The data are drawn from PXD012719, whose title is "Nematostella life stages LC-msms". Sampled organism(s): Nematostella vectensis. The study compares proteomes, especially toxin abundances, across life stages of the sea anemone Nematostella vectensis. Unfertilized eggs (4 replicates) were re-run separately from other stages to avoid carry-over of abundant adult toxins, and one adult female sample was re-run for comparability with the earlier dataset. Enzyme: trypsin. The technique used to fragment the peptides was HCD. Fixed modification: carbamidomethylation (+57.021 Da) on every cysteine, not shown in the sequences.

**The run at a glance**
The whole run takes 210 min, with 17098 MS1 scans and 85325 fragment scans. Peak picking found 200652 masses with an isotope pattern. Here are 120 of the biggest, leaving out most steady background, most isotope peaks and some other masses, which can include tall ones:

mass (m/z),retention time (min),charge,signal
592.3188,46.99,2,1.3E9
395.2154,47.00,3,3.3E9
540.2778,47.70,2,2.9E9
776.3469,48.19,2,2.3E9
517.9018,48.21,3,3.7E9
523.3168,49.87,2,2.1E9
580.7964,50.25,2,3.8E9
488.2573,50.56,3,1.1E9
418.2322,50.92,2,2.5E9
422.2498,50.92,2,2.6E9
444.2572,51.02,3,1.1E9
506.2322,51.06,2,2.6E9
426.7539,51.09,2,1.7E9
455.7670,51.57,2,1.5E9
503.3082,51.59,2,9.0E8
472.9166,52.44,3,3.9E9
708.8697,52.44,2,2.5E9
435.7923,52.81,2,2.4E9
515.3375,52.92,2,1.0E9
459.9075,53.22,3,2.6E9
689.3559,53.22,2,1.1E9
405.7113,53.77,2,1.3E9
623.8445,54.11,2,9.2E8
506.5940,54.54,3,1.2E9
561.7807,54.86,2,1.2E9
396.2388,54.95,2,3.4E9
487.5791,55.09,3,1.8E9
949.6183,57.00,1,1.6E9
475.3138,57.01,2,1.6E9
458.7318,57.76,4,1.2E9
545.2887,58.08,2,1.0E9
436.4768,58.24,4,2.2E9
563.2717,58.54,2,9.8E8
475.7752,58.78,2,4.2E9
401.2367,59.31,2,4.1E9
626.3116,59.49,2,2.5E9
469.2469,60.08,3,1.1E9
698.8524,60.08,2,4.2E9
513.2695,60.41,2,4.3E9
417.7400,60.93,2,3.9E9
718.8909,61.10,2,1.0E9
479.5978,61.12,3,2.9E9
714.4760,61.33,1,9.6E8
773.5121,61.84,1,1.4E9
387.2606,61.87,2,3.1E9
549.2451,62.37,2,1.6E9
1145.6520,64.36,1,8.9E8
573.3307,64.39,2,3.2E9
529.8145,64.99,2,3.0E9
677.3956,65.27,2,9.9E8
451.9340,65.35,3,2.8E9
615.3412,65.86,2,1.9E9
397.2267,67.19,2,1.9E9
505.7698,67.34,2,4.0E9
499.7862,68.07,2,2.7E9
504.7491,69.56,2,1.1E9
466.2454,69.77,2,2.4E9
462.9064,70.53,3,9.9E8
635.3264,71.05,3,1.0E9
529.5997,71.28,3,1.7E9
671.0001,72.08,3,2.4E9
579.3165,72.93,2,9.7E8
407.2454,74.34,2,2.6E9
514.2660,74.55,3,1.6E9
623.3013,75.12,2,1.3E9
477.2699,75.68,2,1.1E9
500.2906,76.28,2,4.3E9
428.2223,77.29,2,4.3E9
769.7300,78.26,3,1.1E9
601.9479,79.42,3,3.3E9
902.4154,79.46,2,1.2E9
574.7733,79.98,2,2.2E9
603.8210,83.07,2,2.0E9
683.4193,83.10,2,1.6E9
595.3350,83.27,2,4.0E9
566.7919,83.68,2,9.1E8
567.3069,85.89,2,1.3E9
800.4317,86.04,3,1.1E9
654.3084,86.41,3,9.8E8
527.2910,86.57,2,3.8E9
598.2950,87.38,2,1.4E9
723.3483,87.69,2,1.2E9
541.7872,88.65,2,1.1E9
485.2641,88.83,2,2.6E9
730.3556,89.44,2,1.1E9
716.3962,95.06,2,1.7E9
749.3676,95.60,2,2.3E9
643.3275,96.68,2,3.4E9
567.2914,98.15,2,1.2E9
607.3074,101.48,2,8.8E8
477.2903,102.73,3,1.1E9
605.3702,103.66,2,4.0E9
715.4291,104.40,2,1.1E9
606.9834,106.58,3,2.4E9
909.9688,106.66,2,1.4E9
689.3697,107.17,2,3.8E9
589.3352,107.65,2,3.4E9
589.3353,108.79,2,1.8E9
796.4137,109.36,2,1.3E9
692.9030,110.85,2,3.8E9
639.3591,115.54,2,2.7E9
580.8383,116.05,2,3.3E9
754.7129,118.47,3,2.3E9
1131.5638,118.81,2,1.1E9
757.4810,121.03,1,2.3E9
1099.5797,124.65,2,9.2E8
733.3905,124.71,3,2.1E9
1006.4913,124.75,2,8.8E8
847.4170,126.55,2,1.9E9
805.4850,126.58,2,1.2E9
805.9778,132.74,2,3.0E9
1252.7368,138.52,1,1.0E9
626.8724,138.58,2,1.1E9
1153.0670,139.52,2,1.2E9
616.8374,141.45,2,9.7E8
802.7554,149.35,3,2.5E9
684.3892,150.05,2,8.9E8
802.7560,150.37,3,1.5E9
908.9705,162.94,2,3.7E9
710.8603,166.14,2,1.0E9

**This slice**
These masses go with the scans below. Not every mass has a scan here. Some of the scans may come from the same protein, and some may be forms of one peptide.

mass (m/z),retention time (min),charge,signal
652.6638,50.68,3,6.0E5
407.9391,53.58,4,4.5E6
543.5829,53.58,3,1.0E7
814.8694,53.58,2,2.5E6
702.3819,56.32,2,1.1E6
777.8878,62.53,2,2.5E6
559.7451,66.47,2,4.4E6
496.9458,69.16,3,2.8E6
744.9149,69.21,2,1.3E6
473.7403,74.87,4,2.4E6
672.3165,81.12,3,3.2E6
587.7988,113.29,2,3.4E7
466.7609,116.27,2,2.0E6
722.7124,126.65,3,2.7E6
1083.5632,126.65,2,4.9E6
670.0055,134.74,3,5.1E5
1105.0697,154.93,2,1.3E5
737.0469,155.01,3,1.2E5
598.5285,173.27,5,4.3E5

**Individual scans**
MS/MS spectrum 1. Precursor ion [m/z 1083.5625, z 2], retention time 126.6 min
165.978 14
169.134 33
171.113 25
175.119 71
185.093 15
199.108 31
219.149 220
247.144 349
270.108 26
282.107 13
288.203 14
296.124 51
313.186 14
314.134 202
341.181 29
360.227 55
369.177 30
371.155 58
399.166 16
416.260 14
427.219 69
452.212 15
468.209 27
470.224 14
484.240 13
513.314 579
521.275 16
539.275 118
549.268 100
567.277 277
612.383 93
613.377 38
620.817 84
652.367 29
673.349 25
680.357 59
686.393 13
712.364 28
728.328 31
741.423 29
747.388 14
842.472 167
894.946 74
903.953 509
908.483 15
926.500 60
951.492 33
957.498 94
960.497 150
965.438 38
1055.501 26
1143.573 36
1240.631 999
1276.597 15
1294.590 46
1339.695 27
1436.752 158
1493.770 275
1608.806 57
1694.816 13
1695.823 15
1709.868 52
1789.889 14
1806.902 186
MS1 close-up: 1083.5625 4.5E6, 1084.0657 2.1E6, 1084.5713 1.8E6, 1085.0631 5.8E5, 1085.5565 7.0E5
Peptide candidates: {"FVLPTDGPVPWDTEVPGAIR": "99%"}
Peak assignments: 171.113 [PT-CO internal]; 175.119 [y1]; 199.108 [PT internal]; 219.149 [a2]; 247.144 [b2]; 270.108 [DGP internal]; 288.203 [y2]; 296.124 [PTD-H2O internal]; 314.134 [PTD internal]; 360.227 [b3]; 369.177 [DGPV internal]; 371.155 [PTDG internal]; 399.166 [PWD internal]; 416.260 [y4]; 427.219 [LPTD internal]; 468.209 [PTDGP internal]; 513.314 [y5]; 567.277 [PTDGPV internal]; 612.383 [y6]; 620.817 [y11++]; 673.349 [b6]; 712.364 [b7-H2O]; 728.328 [PWDTEV internal]; 741.423 [y7]; 747.388 [y14++]; 842.472 [y8]; 894.946 [y17-H2O++]; 903.953 [y17++]; 908.483 [b9-H2O]; 926.500 [b9]; 951.492 [y18-H2O++]; 957.498 [y9]; 960.497 [y18++]; 1143.573 [y10]; 1240.631 [y11]; 1339.695 [y12]; 1436.752 [y13]; 1493.770 [y14]; 1608.806 [y15]; 1709.868 [y16]; 1789.889 [b17-H2O]; 1806.902 [y17]

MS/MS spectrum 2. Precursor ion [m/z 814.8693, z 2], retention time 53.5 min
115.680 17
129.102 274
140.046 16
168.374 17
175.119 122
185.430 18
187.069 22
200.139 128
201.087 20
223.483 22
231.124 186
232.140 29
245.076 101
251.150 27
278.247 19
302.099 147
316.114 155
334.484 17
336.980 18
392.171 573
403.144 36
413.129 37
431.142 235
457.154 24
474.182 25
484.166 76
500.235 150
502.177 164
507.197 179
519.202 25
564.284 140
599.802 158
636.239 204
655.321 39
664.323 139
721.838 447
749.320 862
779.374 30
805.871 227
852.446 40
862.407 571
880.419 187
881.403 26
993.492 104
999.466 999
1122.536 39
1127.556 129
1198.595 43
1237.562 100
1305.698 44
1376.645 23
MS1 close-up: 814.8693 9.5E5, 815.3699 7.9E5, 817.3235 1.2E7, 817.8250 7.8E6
Peptide candidates: {"ADDEAKHLLEDCGR": "99%"}
Peak assignments: 175.119 [y1]; 187.069 [b2]; 200.139 [AK internal]; 201.087 [EA internal]; 232.140 [y2]; 245.076 [DE internal]; 251.150 [HL internal]; 302.099 [b3]; 316.114 [DEA internal]; 392.171 [y3]; 403.144 [a4]; 413.129 [b4-H2O]; 431.142 [b4]; 474.182 [a5]; 484.166 [b5-H2O]; 500.235 [y8++]; 502.177 [b5]; 507.197 [y4]; 564.284 [y9++]; 599.802 [y10++]; 636.239 [y5]; 655.321 [y11-H2O++]; 664.323 [y11++]; 721.838 [y12++]; 749.320 [y6]; 805.871 [prec-H2O++]; 862.407 [y7]; 880.419 [b8]; 993.492 [b9]; 999.466 [y8]; 1122.536 [b10]; 1127.556 [y9]; 1198.595 [y10]; 1237.562 [b11]

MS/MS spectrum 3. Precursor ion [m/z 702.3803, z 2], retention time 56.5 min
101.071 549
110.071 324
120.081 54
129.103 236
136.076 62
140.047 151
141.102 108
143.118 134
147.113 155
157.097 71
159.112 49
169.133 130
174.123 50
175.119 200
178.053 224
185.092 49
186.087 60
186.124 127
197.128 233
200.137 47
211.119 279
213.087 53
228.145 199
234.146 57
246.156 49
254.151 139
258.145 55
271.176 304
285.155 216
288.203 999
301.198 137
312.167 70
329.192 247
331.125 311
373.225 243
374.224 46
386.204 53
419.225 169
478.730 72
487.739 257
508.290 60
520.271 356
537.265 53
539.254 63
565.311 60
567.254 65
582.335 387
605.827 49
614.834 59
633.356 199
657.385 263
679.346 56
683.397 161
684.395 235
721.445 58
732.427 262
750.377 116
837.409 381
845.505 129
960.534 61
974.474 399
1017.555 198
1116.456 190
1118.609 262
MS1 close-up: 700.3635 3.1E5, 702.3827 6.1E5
Peptide candidates: {"VGQTGDIVITGQSK selected as M+1": "99%"}
Peak assignments: 101.071 [imm Q]; 129.103 [a2]; 147.113 [y1]; 157.097 [b2]; 234.146 [y2]; 285.155 [b3]; 386.204 [b4]; 419.225 [y4]; 520.271 [y5]; 614.834 [y12-H2O++]; 633.356 [y6]; 732.427 [y7]; 845.505 [y8]; 960.534 [y9]; 1017.555 [y10]; 1118.609 [y11]

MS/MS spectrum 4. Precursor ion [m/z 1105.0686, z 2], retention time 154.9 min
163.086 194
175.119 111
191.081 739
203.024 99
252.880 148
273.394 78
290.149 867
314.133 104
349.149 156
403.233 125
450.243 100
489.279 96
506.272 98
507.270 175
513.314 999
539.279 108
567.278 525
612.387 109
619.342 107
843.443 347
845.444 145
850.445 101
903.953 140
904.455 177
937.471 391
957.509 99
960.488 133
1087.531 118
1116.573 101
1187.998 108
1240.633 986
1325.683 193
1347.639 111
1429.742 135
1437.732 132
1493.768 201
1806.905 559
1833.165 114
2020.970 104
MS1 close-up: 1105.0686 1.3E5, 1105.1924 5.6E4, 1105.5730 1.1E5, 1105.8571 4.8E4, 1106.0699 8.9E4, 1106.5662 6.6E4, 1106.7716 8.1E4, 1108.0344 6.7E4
Peptide candidates: {"[+43.0058]-FVLPTDGPVPWDTEVPGAIR": "40%"}
Peak assignments: 163.086 [a1]; 175.119 [y1]; 191.081 [b1]; 290.149 [b2]; 314.133 [PTD internal]; 403.233 [b3]; 513.314 [y5]; 567.278 [PTDGPV internal]; 612.387 [y6]; 903.953 [y17++]; 904.455 [y17++ isotope]; 957.509 [y9]; 960.488 [y18++]; 1240.633 [y11]; 1493.768 [y14]; 1806.905 [y17]

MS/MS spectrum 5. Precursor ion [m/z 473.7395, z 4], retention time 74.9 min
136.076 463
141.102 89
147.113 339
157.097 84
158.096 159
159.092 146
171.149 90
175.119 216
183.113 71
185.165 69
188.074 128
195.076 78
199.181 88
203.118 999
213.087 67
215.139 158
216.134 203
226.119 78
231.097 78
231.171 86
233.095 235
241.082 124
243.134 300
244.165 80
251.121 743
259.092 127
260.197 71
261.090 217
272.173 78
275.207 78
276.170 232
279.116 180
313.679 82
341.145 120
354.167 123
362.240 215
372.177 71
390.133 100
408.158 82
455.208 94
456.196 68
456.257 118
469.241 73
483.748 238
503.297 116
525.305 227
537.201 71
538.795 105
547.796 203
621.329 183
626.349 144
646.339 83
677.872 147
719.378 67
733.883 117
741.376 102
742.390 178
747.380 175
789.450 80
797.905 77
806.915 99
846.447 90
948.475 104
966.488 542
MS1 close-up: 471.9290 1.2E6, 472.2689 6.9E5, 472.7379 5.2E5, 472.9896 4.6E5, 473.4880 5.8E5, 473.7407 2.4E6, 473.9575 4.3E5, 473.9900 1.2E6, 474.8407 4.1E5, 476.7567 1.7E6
Peptide candidates: {"FMEELFKPQDTYSKK selected as M+1": "99%"}
Peak assignments: 136.076 [imm Y]; 147.113 [y1]; 215.139 [EL-CO internal]; 216.134 [SK internal]; 226.119 [PQ internal]; 231.097 [EE-CO internal]; 233.095 [ME-CO internal]; 241.082 [EE-H2O internal]; 243.134 [EL internal]; 251.121 [a2]; 259.092 [EE internal]; 261.090 [ME internal]; 275.207 [y2]; 276.170 [FK internal]; 279.116 [b2]; 313.679 [y5++]; 341.145 [PQD internal]; 354.167 [EEL-H2O internal]; 362.240 [y3]; 372.177 [EEL internal]; 390.133 [MEE internal]; 408.158 [b3]; 469.241 [KPQD internal]; 483.748 [y8++]; 525.305 [y4]; 537.201 [b4]; 538.795 [y9-H2O++]; 547.796 [y9++]; 621.329 [y10++]; 626.349 [y5]; 677.872 [y11++]; 733.883 [y12-NH3++]; 741.376 [y6]; 742.390 [y12++]; 797.905 [y13-H2O++]; 806.915 [y13++]; 948.475 [y8-H2O]; 966.488 [y8]

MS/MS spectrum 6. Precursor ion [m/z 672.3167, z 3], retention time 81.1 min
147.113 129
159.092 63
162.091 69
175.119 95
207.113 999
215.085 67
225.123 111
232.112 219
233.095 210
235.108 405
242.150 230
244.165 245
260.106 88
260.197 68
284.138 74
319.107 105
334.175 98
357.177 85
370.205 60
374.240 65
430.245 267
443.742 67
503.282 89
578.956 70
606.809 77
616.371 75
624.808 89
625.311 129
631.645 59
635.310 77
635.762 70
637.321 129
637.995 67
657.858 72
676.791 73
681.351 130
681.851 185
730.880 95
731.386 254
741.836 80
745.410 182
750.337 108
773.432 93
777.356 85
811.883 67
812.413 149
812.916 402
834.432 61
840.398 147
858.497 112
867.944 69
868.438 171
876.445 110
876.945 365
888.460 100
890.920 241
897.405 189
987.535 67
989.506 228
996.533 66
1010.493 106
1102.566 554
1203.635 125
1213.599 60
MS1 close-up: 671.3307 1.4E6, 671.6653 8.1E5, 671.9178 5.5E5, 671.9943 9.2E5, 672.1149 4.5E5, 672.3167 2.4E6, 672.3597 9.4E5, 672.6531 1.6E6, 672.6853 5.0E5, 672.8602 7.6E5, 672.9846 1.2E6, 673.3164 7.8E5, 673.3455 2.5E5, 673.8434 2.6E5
Peptide candidates: {"SFTGCMQTLTDSQKPWK": "99%"}
Peak assignments: 147.113 [y1]; 159.092 [imm W]; 207.113 [a2]; 235.108 [b2]; 319.107 [TGC internal]; 430.245 [y3]; 773.432 [y6]; 811.883 [y13++]; 840.398 [y14++]; 888.460 [y7]; 890.920 [y15++]; 989.506 [y8]; 1203.635 [y10]

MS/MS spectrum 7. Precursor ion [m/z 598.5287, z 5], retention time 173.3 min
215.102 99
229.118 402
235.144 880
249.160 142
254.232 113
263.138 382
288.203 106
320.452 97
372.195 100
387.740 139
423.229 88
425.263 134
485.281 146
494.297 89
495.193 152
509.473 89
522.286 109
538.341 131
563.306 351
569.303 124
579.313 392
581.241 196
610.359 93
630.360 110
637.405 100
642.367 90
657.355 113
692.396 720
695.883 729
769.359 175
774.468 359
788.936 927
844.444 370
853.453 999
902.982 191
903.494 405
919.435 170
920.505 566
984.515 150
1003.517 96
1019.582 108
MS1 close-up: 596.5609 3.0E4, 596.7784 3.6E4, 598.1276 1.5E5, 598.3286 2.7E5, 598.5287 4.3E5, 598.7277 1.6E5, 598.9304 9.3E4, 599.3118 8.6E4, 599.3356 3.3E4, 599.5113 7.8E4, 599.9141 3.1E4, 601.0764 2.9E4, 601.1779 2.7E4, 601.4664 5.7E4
Peptide candidates: {"VPDPIGILDVYVESVMEDIKHVIHIR selected as M+2": "99%"}
Peak assignments: 215.102 [DV internal]; 229.118 [LD internal]; 235.144 [VY-CO internal]; 263.138 [VY internal]; 288.203 [y2]; 387.740 [y6++]; 425.263 [y3]; 494.297 [a5]; 522.286 [b5]; 538.341 [y4]; 569.303 [y14+++]; 579.313 [b6]; 630.360 [y10++]; 637.405 [y5]; 692.396 [b7]; 695.883 [y11++]; 774.468 [y6]; 788.936 [y13++]; 844.444 [y14-H2O++]; 853.453 [y14++]; 902.982 [y15++]; 920.505 [b9]; 984.515 [y16++]; 1019.582 [b10]

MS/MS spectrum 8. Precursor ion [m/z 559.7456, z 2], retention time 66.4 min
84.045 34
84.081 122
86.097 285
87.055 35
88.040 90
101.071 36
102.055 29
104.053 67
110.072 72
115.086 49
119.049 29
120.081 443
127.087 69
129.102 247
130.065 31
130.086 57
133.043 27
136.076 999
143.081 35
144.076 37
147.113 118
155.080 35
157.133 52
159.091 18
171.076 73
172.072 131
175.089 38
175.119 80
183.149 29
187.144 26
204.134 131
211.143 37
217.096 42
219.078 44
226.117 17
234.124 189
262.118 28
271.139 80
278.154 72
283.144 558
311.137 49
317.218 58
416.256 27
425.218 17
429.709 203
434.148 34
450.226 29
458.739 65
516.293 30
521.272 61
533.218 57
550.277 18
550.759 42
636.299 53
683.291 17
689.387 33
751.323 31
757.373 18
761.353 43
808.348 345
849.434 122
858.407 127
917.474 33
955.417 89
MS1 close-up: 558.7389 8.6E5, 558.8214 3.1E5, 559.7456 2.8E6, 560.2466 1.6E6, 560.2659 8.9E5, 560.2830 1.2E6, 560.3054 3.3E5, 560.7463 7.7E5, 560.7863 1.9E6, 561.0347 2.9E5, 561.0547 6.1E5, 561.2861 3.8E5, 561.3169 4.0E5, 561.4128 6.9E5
Peptide candidates: {"YFGDDGSVMK": "99%"}
Peak assignments: 84.081 [imm K-NH3]; 88.040 [imm D]; 104.053 [imm M]; 120.081 [imm F]; 129.102 [y1-H2O]; 130.086 [y1-NH3]; 136.076 [imm Y]; 147.113 [y1]; 278.154 [y2]; 283.144 [a2]; 311.137 [b2]; 521.272 [y5]; 636.299 [y6]; 751.323 [y7]; 808.348 [y8]; 955.417 [y9]

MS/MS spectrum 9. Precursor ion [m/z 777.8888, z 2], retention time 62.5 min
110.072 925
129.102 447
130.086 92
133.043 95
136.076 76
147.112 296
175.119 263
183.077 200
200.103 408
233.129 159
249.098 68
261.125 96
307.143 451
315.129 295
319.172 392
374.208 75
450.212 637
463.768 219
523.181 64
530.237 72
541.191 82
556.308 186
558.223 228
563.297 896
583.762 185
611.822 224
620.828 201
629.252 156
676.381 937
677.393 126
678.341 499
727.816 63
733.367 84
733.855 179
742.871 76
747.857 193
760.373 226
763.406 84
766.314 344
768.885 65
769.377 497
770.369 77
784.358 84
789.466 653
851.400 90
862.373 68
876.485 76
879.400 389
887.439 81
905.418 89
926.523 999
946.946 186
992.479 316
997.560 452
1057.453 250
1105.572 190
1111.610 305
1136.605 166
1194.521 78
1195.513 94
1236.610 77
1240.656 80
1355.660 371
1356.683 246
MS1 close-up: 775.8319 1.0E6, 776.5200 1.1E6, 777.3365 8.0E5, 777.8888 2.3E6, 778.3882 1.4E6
Peptide candidates: {"AQDENAHLIIMGSR": "99%"}
Peak assignments: 110.072 [imm H]; 175.119 [y1]; 183.077 [b2-NH3]; 200.103 [b2]; 315.129 [b3]; 319.172 [y3]; 450.212 [y4]; 463.768 [y8++]; 541.191 [b5-NH3]; 556.308 [y10++]; 558.223 [b5]; 563.297 [y5]; 611.822 [y11-H2O++]; 620.828 [y11++]; 629.252 [b6]; 676.381 [y6]; 678.341 [y12++]; 733.367 [y13-H2O++]; 733.855 [y13-NH3++]; 766.314 [b7]; 768.885 [prec-H2O++]; 769.377 [prec-NH3++]; 789.466 [y7]; 851.400 [a8]; 862.373 [b8-NH3]; 879.400 [b8]; 926.523 [y8]; 992.479 [b9]; 997.560 [y9]; 1105.572 [b10]; 1111.610 [y10]; 1236.610 [b11]; 1240.656 [y11]; 1355.660 [y12]

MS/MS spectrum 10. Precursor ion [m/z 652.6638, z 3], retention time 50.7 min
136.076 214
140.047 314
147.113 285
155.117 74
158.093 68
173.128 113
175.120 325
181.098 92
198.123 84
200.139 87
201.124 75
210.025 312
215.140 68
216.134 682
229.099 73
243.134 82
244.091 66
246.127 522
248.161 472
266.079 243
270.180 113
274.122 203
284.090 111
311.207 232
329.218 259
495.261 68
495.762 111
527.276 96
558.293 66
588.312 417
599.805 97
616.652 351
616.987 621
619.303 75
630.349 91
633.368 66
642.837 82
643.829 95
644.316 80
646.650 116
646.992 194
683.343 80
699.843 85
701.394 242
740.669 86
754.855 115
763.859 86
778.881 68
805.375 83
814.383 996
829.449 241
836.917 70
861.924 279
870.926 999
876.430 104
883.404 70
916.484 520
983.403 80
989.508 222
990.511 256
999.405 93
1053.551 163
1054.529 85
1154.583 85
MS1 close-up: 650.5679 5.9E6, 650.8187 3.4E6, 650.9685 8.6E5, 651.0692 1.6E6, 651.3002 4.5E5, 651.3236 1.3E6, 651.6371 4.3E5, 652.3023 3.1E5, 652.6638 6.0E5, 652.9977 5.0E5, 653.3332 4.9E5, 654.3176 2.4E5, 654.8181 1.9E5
Peptide candidates: {"SKLTENETHSQLGNLER": "99%"}
Peak assignments: 158.093 [y1-NH3]; 175.120 [y1]; 198.123 [b2-H2O]; 215.140 [LT internal]; 216.134 [b2]; 243.134 [LE internal]; 244.091 [EN internal]; 311.207 [b3-H2O]; 329.218 [b3]; 527.276 [y9++]; 588.312 [y5]; 619.303 [b11-H2O++]; 646.650 [prec-H2O+++]; 646.992 [prec-NH3+++]; 701.394 [y6]; 754.855 [y13-H2O++]; 763.859 [y13++]; 805.375 [y14-H2O++]; 814.383 [y14++]; 829.449 [y7]; 861.924 [y15-H2O++]; 870.926 [y15++]; 916.484 [y8]; 1053.551 [y9]; 1154.583 [y10]

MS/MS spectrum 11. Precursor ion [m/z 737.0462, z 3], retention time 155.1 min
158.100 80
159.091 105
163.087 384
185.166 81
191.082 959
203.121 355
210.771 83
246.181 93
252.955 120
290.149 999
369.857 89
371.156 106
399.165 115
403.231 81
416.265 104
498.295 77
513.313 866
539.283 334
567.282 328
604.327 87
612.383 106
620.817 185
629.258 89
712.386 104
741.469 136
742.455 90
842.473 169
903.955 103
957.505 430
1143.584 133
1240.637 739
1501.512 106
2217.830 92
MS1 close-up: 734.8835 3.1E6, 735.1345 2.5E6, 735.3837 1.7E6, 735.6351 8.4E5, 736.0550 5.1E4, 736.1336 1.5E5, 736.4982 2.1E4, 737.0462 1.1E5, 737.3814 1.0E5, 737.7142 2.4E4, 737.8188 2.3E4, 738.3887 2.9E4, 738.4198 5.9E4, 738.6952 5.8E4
Against scan 1, this peptide measures about 43.01 Da heavier. Recurring here: scan 1's y5, y6, y8, y9, y10, y11, y11++ and y17++. Shifted by that mass: scan 1's b2 to 290.149, b3 to 403.231.
Peptide candidates: {"[+43.0058]-FVLPTDGPVPWDTEVPGAIR": "90%"}
Peak assignments: 159.091 [imm W]; 163.087 [a1]; 191.082 [b1]; 290.149 [b2]; 371.156 [PTDG internal]; 399.165 [PWD internal]; 403.231 [b3]; 416.265 [y4]; 513.313 [y5]; 567.282 [PTDGPV internal]; 612.383 [y6]; 620.817 [y11++]; 629.258 [PWDTE internal]; 842.473 [y8]; 903.955 [y17++]; 957.505 [y9]; 1143.584 [y10]; 1240.637 [y11]

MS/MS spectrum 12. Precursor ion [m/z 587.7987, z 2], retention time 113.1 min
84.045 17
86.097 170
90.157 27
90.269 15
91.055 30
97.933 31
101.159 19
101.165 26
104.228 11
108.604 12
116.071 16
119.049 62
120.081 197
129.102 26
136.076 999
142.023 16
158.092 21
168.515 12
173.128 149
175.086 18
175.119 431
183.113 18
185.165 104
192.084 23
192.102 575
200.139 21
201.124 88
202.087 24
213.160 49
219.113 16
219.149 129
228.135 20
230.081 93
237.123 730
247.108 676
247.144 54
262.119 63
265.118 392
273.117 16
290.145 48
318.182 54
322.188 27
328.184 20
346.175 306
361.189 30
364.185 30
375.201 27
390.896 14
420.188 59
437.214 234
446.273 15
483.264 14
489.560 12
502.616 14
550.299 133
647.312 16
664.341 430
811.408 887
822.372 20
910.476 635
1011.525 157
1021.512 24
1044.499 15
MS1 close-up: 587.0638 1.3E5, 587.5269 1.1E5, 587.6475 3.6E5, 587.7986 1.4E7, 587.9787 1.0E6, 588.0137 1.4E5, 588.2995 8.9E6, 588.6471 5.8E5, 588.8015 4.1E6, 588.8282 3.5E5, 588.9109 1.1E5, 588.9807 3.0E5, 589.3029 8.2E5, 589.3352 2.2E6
Peptide candidates: {"YTVFNLFDR": "75%"}
Peak assignments: 86.097 [imm L/I]; 120.081 [imm F]; 136.076 [imm Y]; 158.092 [y1-NH3]; 173.128 [TV-CO internal]; 175.119 [y1]; 183.113 [TV-H2O internal]; 200.139 [NL-CO internal]; 201.124 [TV internal]; 219.149 [VF-CO internal]; 228.135 [NL internal]; 237.123 [a2]; 247.108 [b2-H2O]; 247.144 [VF internal]; 262.119 [FN internal]; 265.118 [b2]; 273.117 [y2-NH3]; 290.145 [y2]; 346.175 [b3-H2O]; 361.189 [VFN internal]; 364.185 [b3]; 375.201 [FNL internal]; 420.188 [y3-NH3]; 437.214 [y3]; 550.299 [y4]; 647.312 [y5-NH3]; 664.341 [y5]; 811.408 [y6]; 910.476 [y7]; 1011.525 [y8]

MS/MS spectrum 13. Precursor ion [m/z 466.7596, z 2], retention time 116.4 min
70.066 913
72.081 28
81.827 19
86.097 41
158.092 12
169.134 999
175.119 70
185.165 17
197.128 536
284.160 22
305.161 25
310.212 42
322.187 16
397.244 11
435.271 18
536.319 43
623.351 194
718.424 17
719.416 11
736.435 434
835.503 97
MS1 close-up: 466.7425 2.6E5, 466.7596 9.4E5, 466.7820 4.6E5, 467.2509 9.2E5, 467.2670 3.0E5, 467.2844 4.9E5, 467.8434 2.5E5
Peptide candidates: {"VPSNRGFR": "35%"}
Peak assignments: 70.066 [imm P]; 72.081 [imm V]; 158.092 [y1-NH3]; 169.134 [a2]; 175.119 [y1]; 197.128 [b2]; 284.160 [b3]; 305.161 [y2-NH3]; 322.187 [y2]

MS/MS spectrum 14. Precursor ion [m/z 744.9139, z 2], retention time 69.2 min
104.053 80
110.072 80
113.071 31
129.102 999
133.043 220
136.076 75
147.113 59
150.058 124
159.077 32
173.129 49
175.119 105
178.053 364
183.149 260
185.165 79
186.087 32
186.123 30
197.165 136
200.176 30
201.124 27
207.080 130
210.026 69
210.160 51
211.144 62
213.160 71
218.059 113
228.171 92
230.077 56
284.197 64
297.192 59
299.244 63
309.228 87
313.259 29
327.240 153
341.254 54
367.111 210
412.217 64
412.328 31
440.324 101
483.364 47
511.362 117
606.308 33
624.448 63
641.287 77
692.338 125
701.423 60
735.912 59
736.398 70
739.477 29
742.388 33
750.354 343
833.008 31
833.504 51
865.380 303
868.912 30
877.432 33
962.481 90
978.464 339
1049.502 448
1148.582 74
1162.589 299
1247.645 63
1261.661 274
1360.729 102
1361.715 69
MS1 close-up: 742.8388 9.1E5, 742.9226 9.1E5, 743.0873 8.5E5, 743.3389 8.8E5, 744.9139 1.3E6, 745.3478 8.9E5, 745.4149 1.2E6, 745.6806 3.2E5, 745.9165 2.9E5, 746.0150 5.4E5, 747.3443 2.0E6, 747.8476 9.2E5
Peptide candidates: {"KVVLALDGSVNSMR": "99%"}
Peak assignments: 104.053 [imm M]; 175.119 [y1]; 185.165 [VL-CO internal]; 200.176 [a2]; 210.160 [b2-H2O]; 211.144 [b2-NH3]; 213.160 [VL internal]; 228.171 [b2]; 284.197 [VLA internal]; 299.244 [a3]; 309.228 [b3-H2O]; 327.240 [b3]; 412.328 [a4]; 440.324 [b4]; 483.364 [a5]; 511.362 [b5]; 606.308 [y5]; 624.448 [b6]; 735.912 [prec-H2O++]; 736.398 [prec-NH3++]; 739.477 [b7]; 750.354 [y7]; 865.380 [y8]; 978.464 [y9]; 1049.502 [y10]; 1162.589 [y11]; 1261.661 [y12]; 1360.729 [y13]

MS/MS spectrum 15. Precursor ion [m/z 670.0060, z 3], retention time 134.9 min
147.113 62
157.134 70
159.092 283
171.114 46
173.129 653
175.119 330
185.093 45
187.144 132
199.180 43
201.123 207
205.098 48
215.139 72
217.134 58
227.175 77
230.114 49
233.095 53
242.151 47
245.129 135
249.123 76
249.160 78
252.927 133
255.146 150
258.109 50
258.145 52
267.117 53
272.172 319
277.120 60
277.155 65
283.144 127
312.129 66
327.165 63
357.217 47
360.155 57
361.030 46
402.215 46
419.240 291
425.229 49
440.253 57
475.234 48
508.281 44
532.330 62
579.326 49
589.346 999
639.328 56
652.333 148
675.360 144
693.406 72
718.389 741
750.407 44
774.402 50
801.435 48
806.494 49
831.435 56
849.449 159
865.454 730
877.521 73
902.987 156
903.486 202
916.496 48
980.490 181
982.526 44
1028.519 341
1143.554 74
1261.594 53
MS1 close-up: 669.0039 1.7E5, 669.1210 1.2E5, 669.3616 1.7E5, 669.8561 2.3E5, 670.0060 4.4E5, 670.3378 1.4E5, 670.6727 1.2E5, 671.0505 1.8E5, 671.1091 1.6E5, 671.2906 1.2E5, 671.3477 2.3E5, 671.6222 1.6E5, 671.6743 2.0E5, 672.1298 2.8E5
Peptide candidates: {"LKDPFFTMYFEGIFPR": "99%"}
Peak assignments: 171.114 [GI internal]; 175.119 [y1]; 205.098 [TM-CO internal]; 217.134 [PF-CO internal]; 233.095 [TM internal]; 245.129 [PF internal]; 249.123 [FT internal]; 255.146 [y2-NH3]; 272.172 [y2]; 277.120 [FE internal]; 357.217 [b3]; 360.155 [DPF internal]; 402.215 [y3-NH3]; 419.240 [y3]; 425.229 [b7++]; 532.330 [y4]; 589.346 [y5]; 718.389 [y6]; 831.435 [b7-H2O]; 849.449 [b7]; 865.454 [y7]; 980.490 [b8]; 1028.519 [y8]; 1143.554 [b9]

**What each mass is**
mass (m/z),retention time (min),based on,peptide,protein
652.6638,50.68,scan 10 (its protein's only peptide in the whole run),SKLTENETHSQLGNLER,Uncharacterized protein (A7SN26) (rests on one peptide)
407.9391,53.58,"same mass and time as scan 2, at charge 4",ADDEAKHLLEDCGR,UspA domain-containing protein (A7SDN9)
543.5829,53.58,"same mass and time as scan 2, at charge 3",ADDEAKHLLEDCGR,UspA domain-containing protein (A7SDN9)
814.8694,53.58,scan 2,ADDEAKHLLEDCGR,UspA domain-containing protein (A7SDN9)
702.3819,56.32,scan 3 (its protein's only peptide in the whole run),VGQTGDIVITGQSK selected as M+1,K Homology domain-containing protein (A7T2D7) (rests on one peptide)
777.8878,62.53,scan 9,AQDENAHLIIMGSR,UspA domain-containing protein (A7SDN9)
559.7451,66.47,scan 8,YFGDDGSVMK,Protein OSCP1 (A7SRX4)
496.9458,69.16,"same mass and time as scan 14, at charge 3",KVVLALDGSVNSMR,UspA domain-containing protein (A7SDN9)
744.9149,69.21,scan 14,KVVLALDGSVNSMR,UspA domain-containing protein (A7SDN9)
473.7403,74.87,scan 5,FMEELFKPQDTYSKK selected as M+1,Protein OSCP1 (A7SRX4)
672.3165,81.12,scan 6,SFTGCMQTLTDSQKPWK,Uncharacterized protein (A7S559)
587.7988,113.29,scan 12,YTVFNLFDR (uncertain),-
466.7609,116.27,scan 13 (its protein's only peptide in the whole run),VPSNRGFR (only a guess),"Uncharacterized protein (A7SEB9), if the peptide is right (rests on one peptide)"
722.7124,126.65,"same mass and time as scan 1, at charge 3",FVLPTDGPVPWDTEVPGAIR,Protein OSCP1 (A7SRX4)
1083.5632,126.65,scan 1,FVLPTDGPVPWDTEVPGAIR,Protein OSCP1 (A7SRX4)
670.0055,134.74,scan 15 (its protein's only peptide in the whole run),LKDPFFTMYFEGIFPR,MI domain-containing protein (A7T5C7) (rests on one peptide)
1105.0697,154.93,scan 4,[+43.0058]-FVLPTDGPVPWDTEVPGAIR (only a guess),"Protein OSCP1 (A7SRX4), if the peptide is right"
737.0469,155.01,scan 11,[+43.0058]-FVLPTDGPVPWDTEVPGAIR,Protein OSCP1 (A7SRX4)
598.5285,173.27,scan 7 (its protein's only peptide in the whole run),VPDPIGILDVYVESVMEDIKHVIHIR selected as M+2,C2H2-type domain-containing protein (A7S9P2) (rests on one peptide)

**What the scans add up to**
- Scans 1, 5, 8 and 11: 3 peptides of Protein OSCP1 (NEMVEDRAFT_v1g129196, A7SRX4). These scans cover residues 51-65 and 188-217 of its 326 residues. Scan 4 may belong here too.
- Scans 2, 9 and 14: 3 peptides of UspA domain-containing protein (NEMVEDRAFT_v1g244537, A7SDN9). These scans cover residues 11-24, 73-86 and 122-135 of its 177 residues.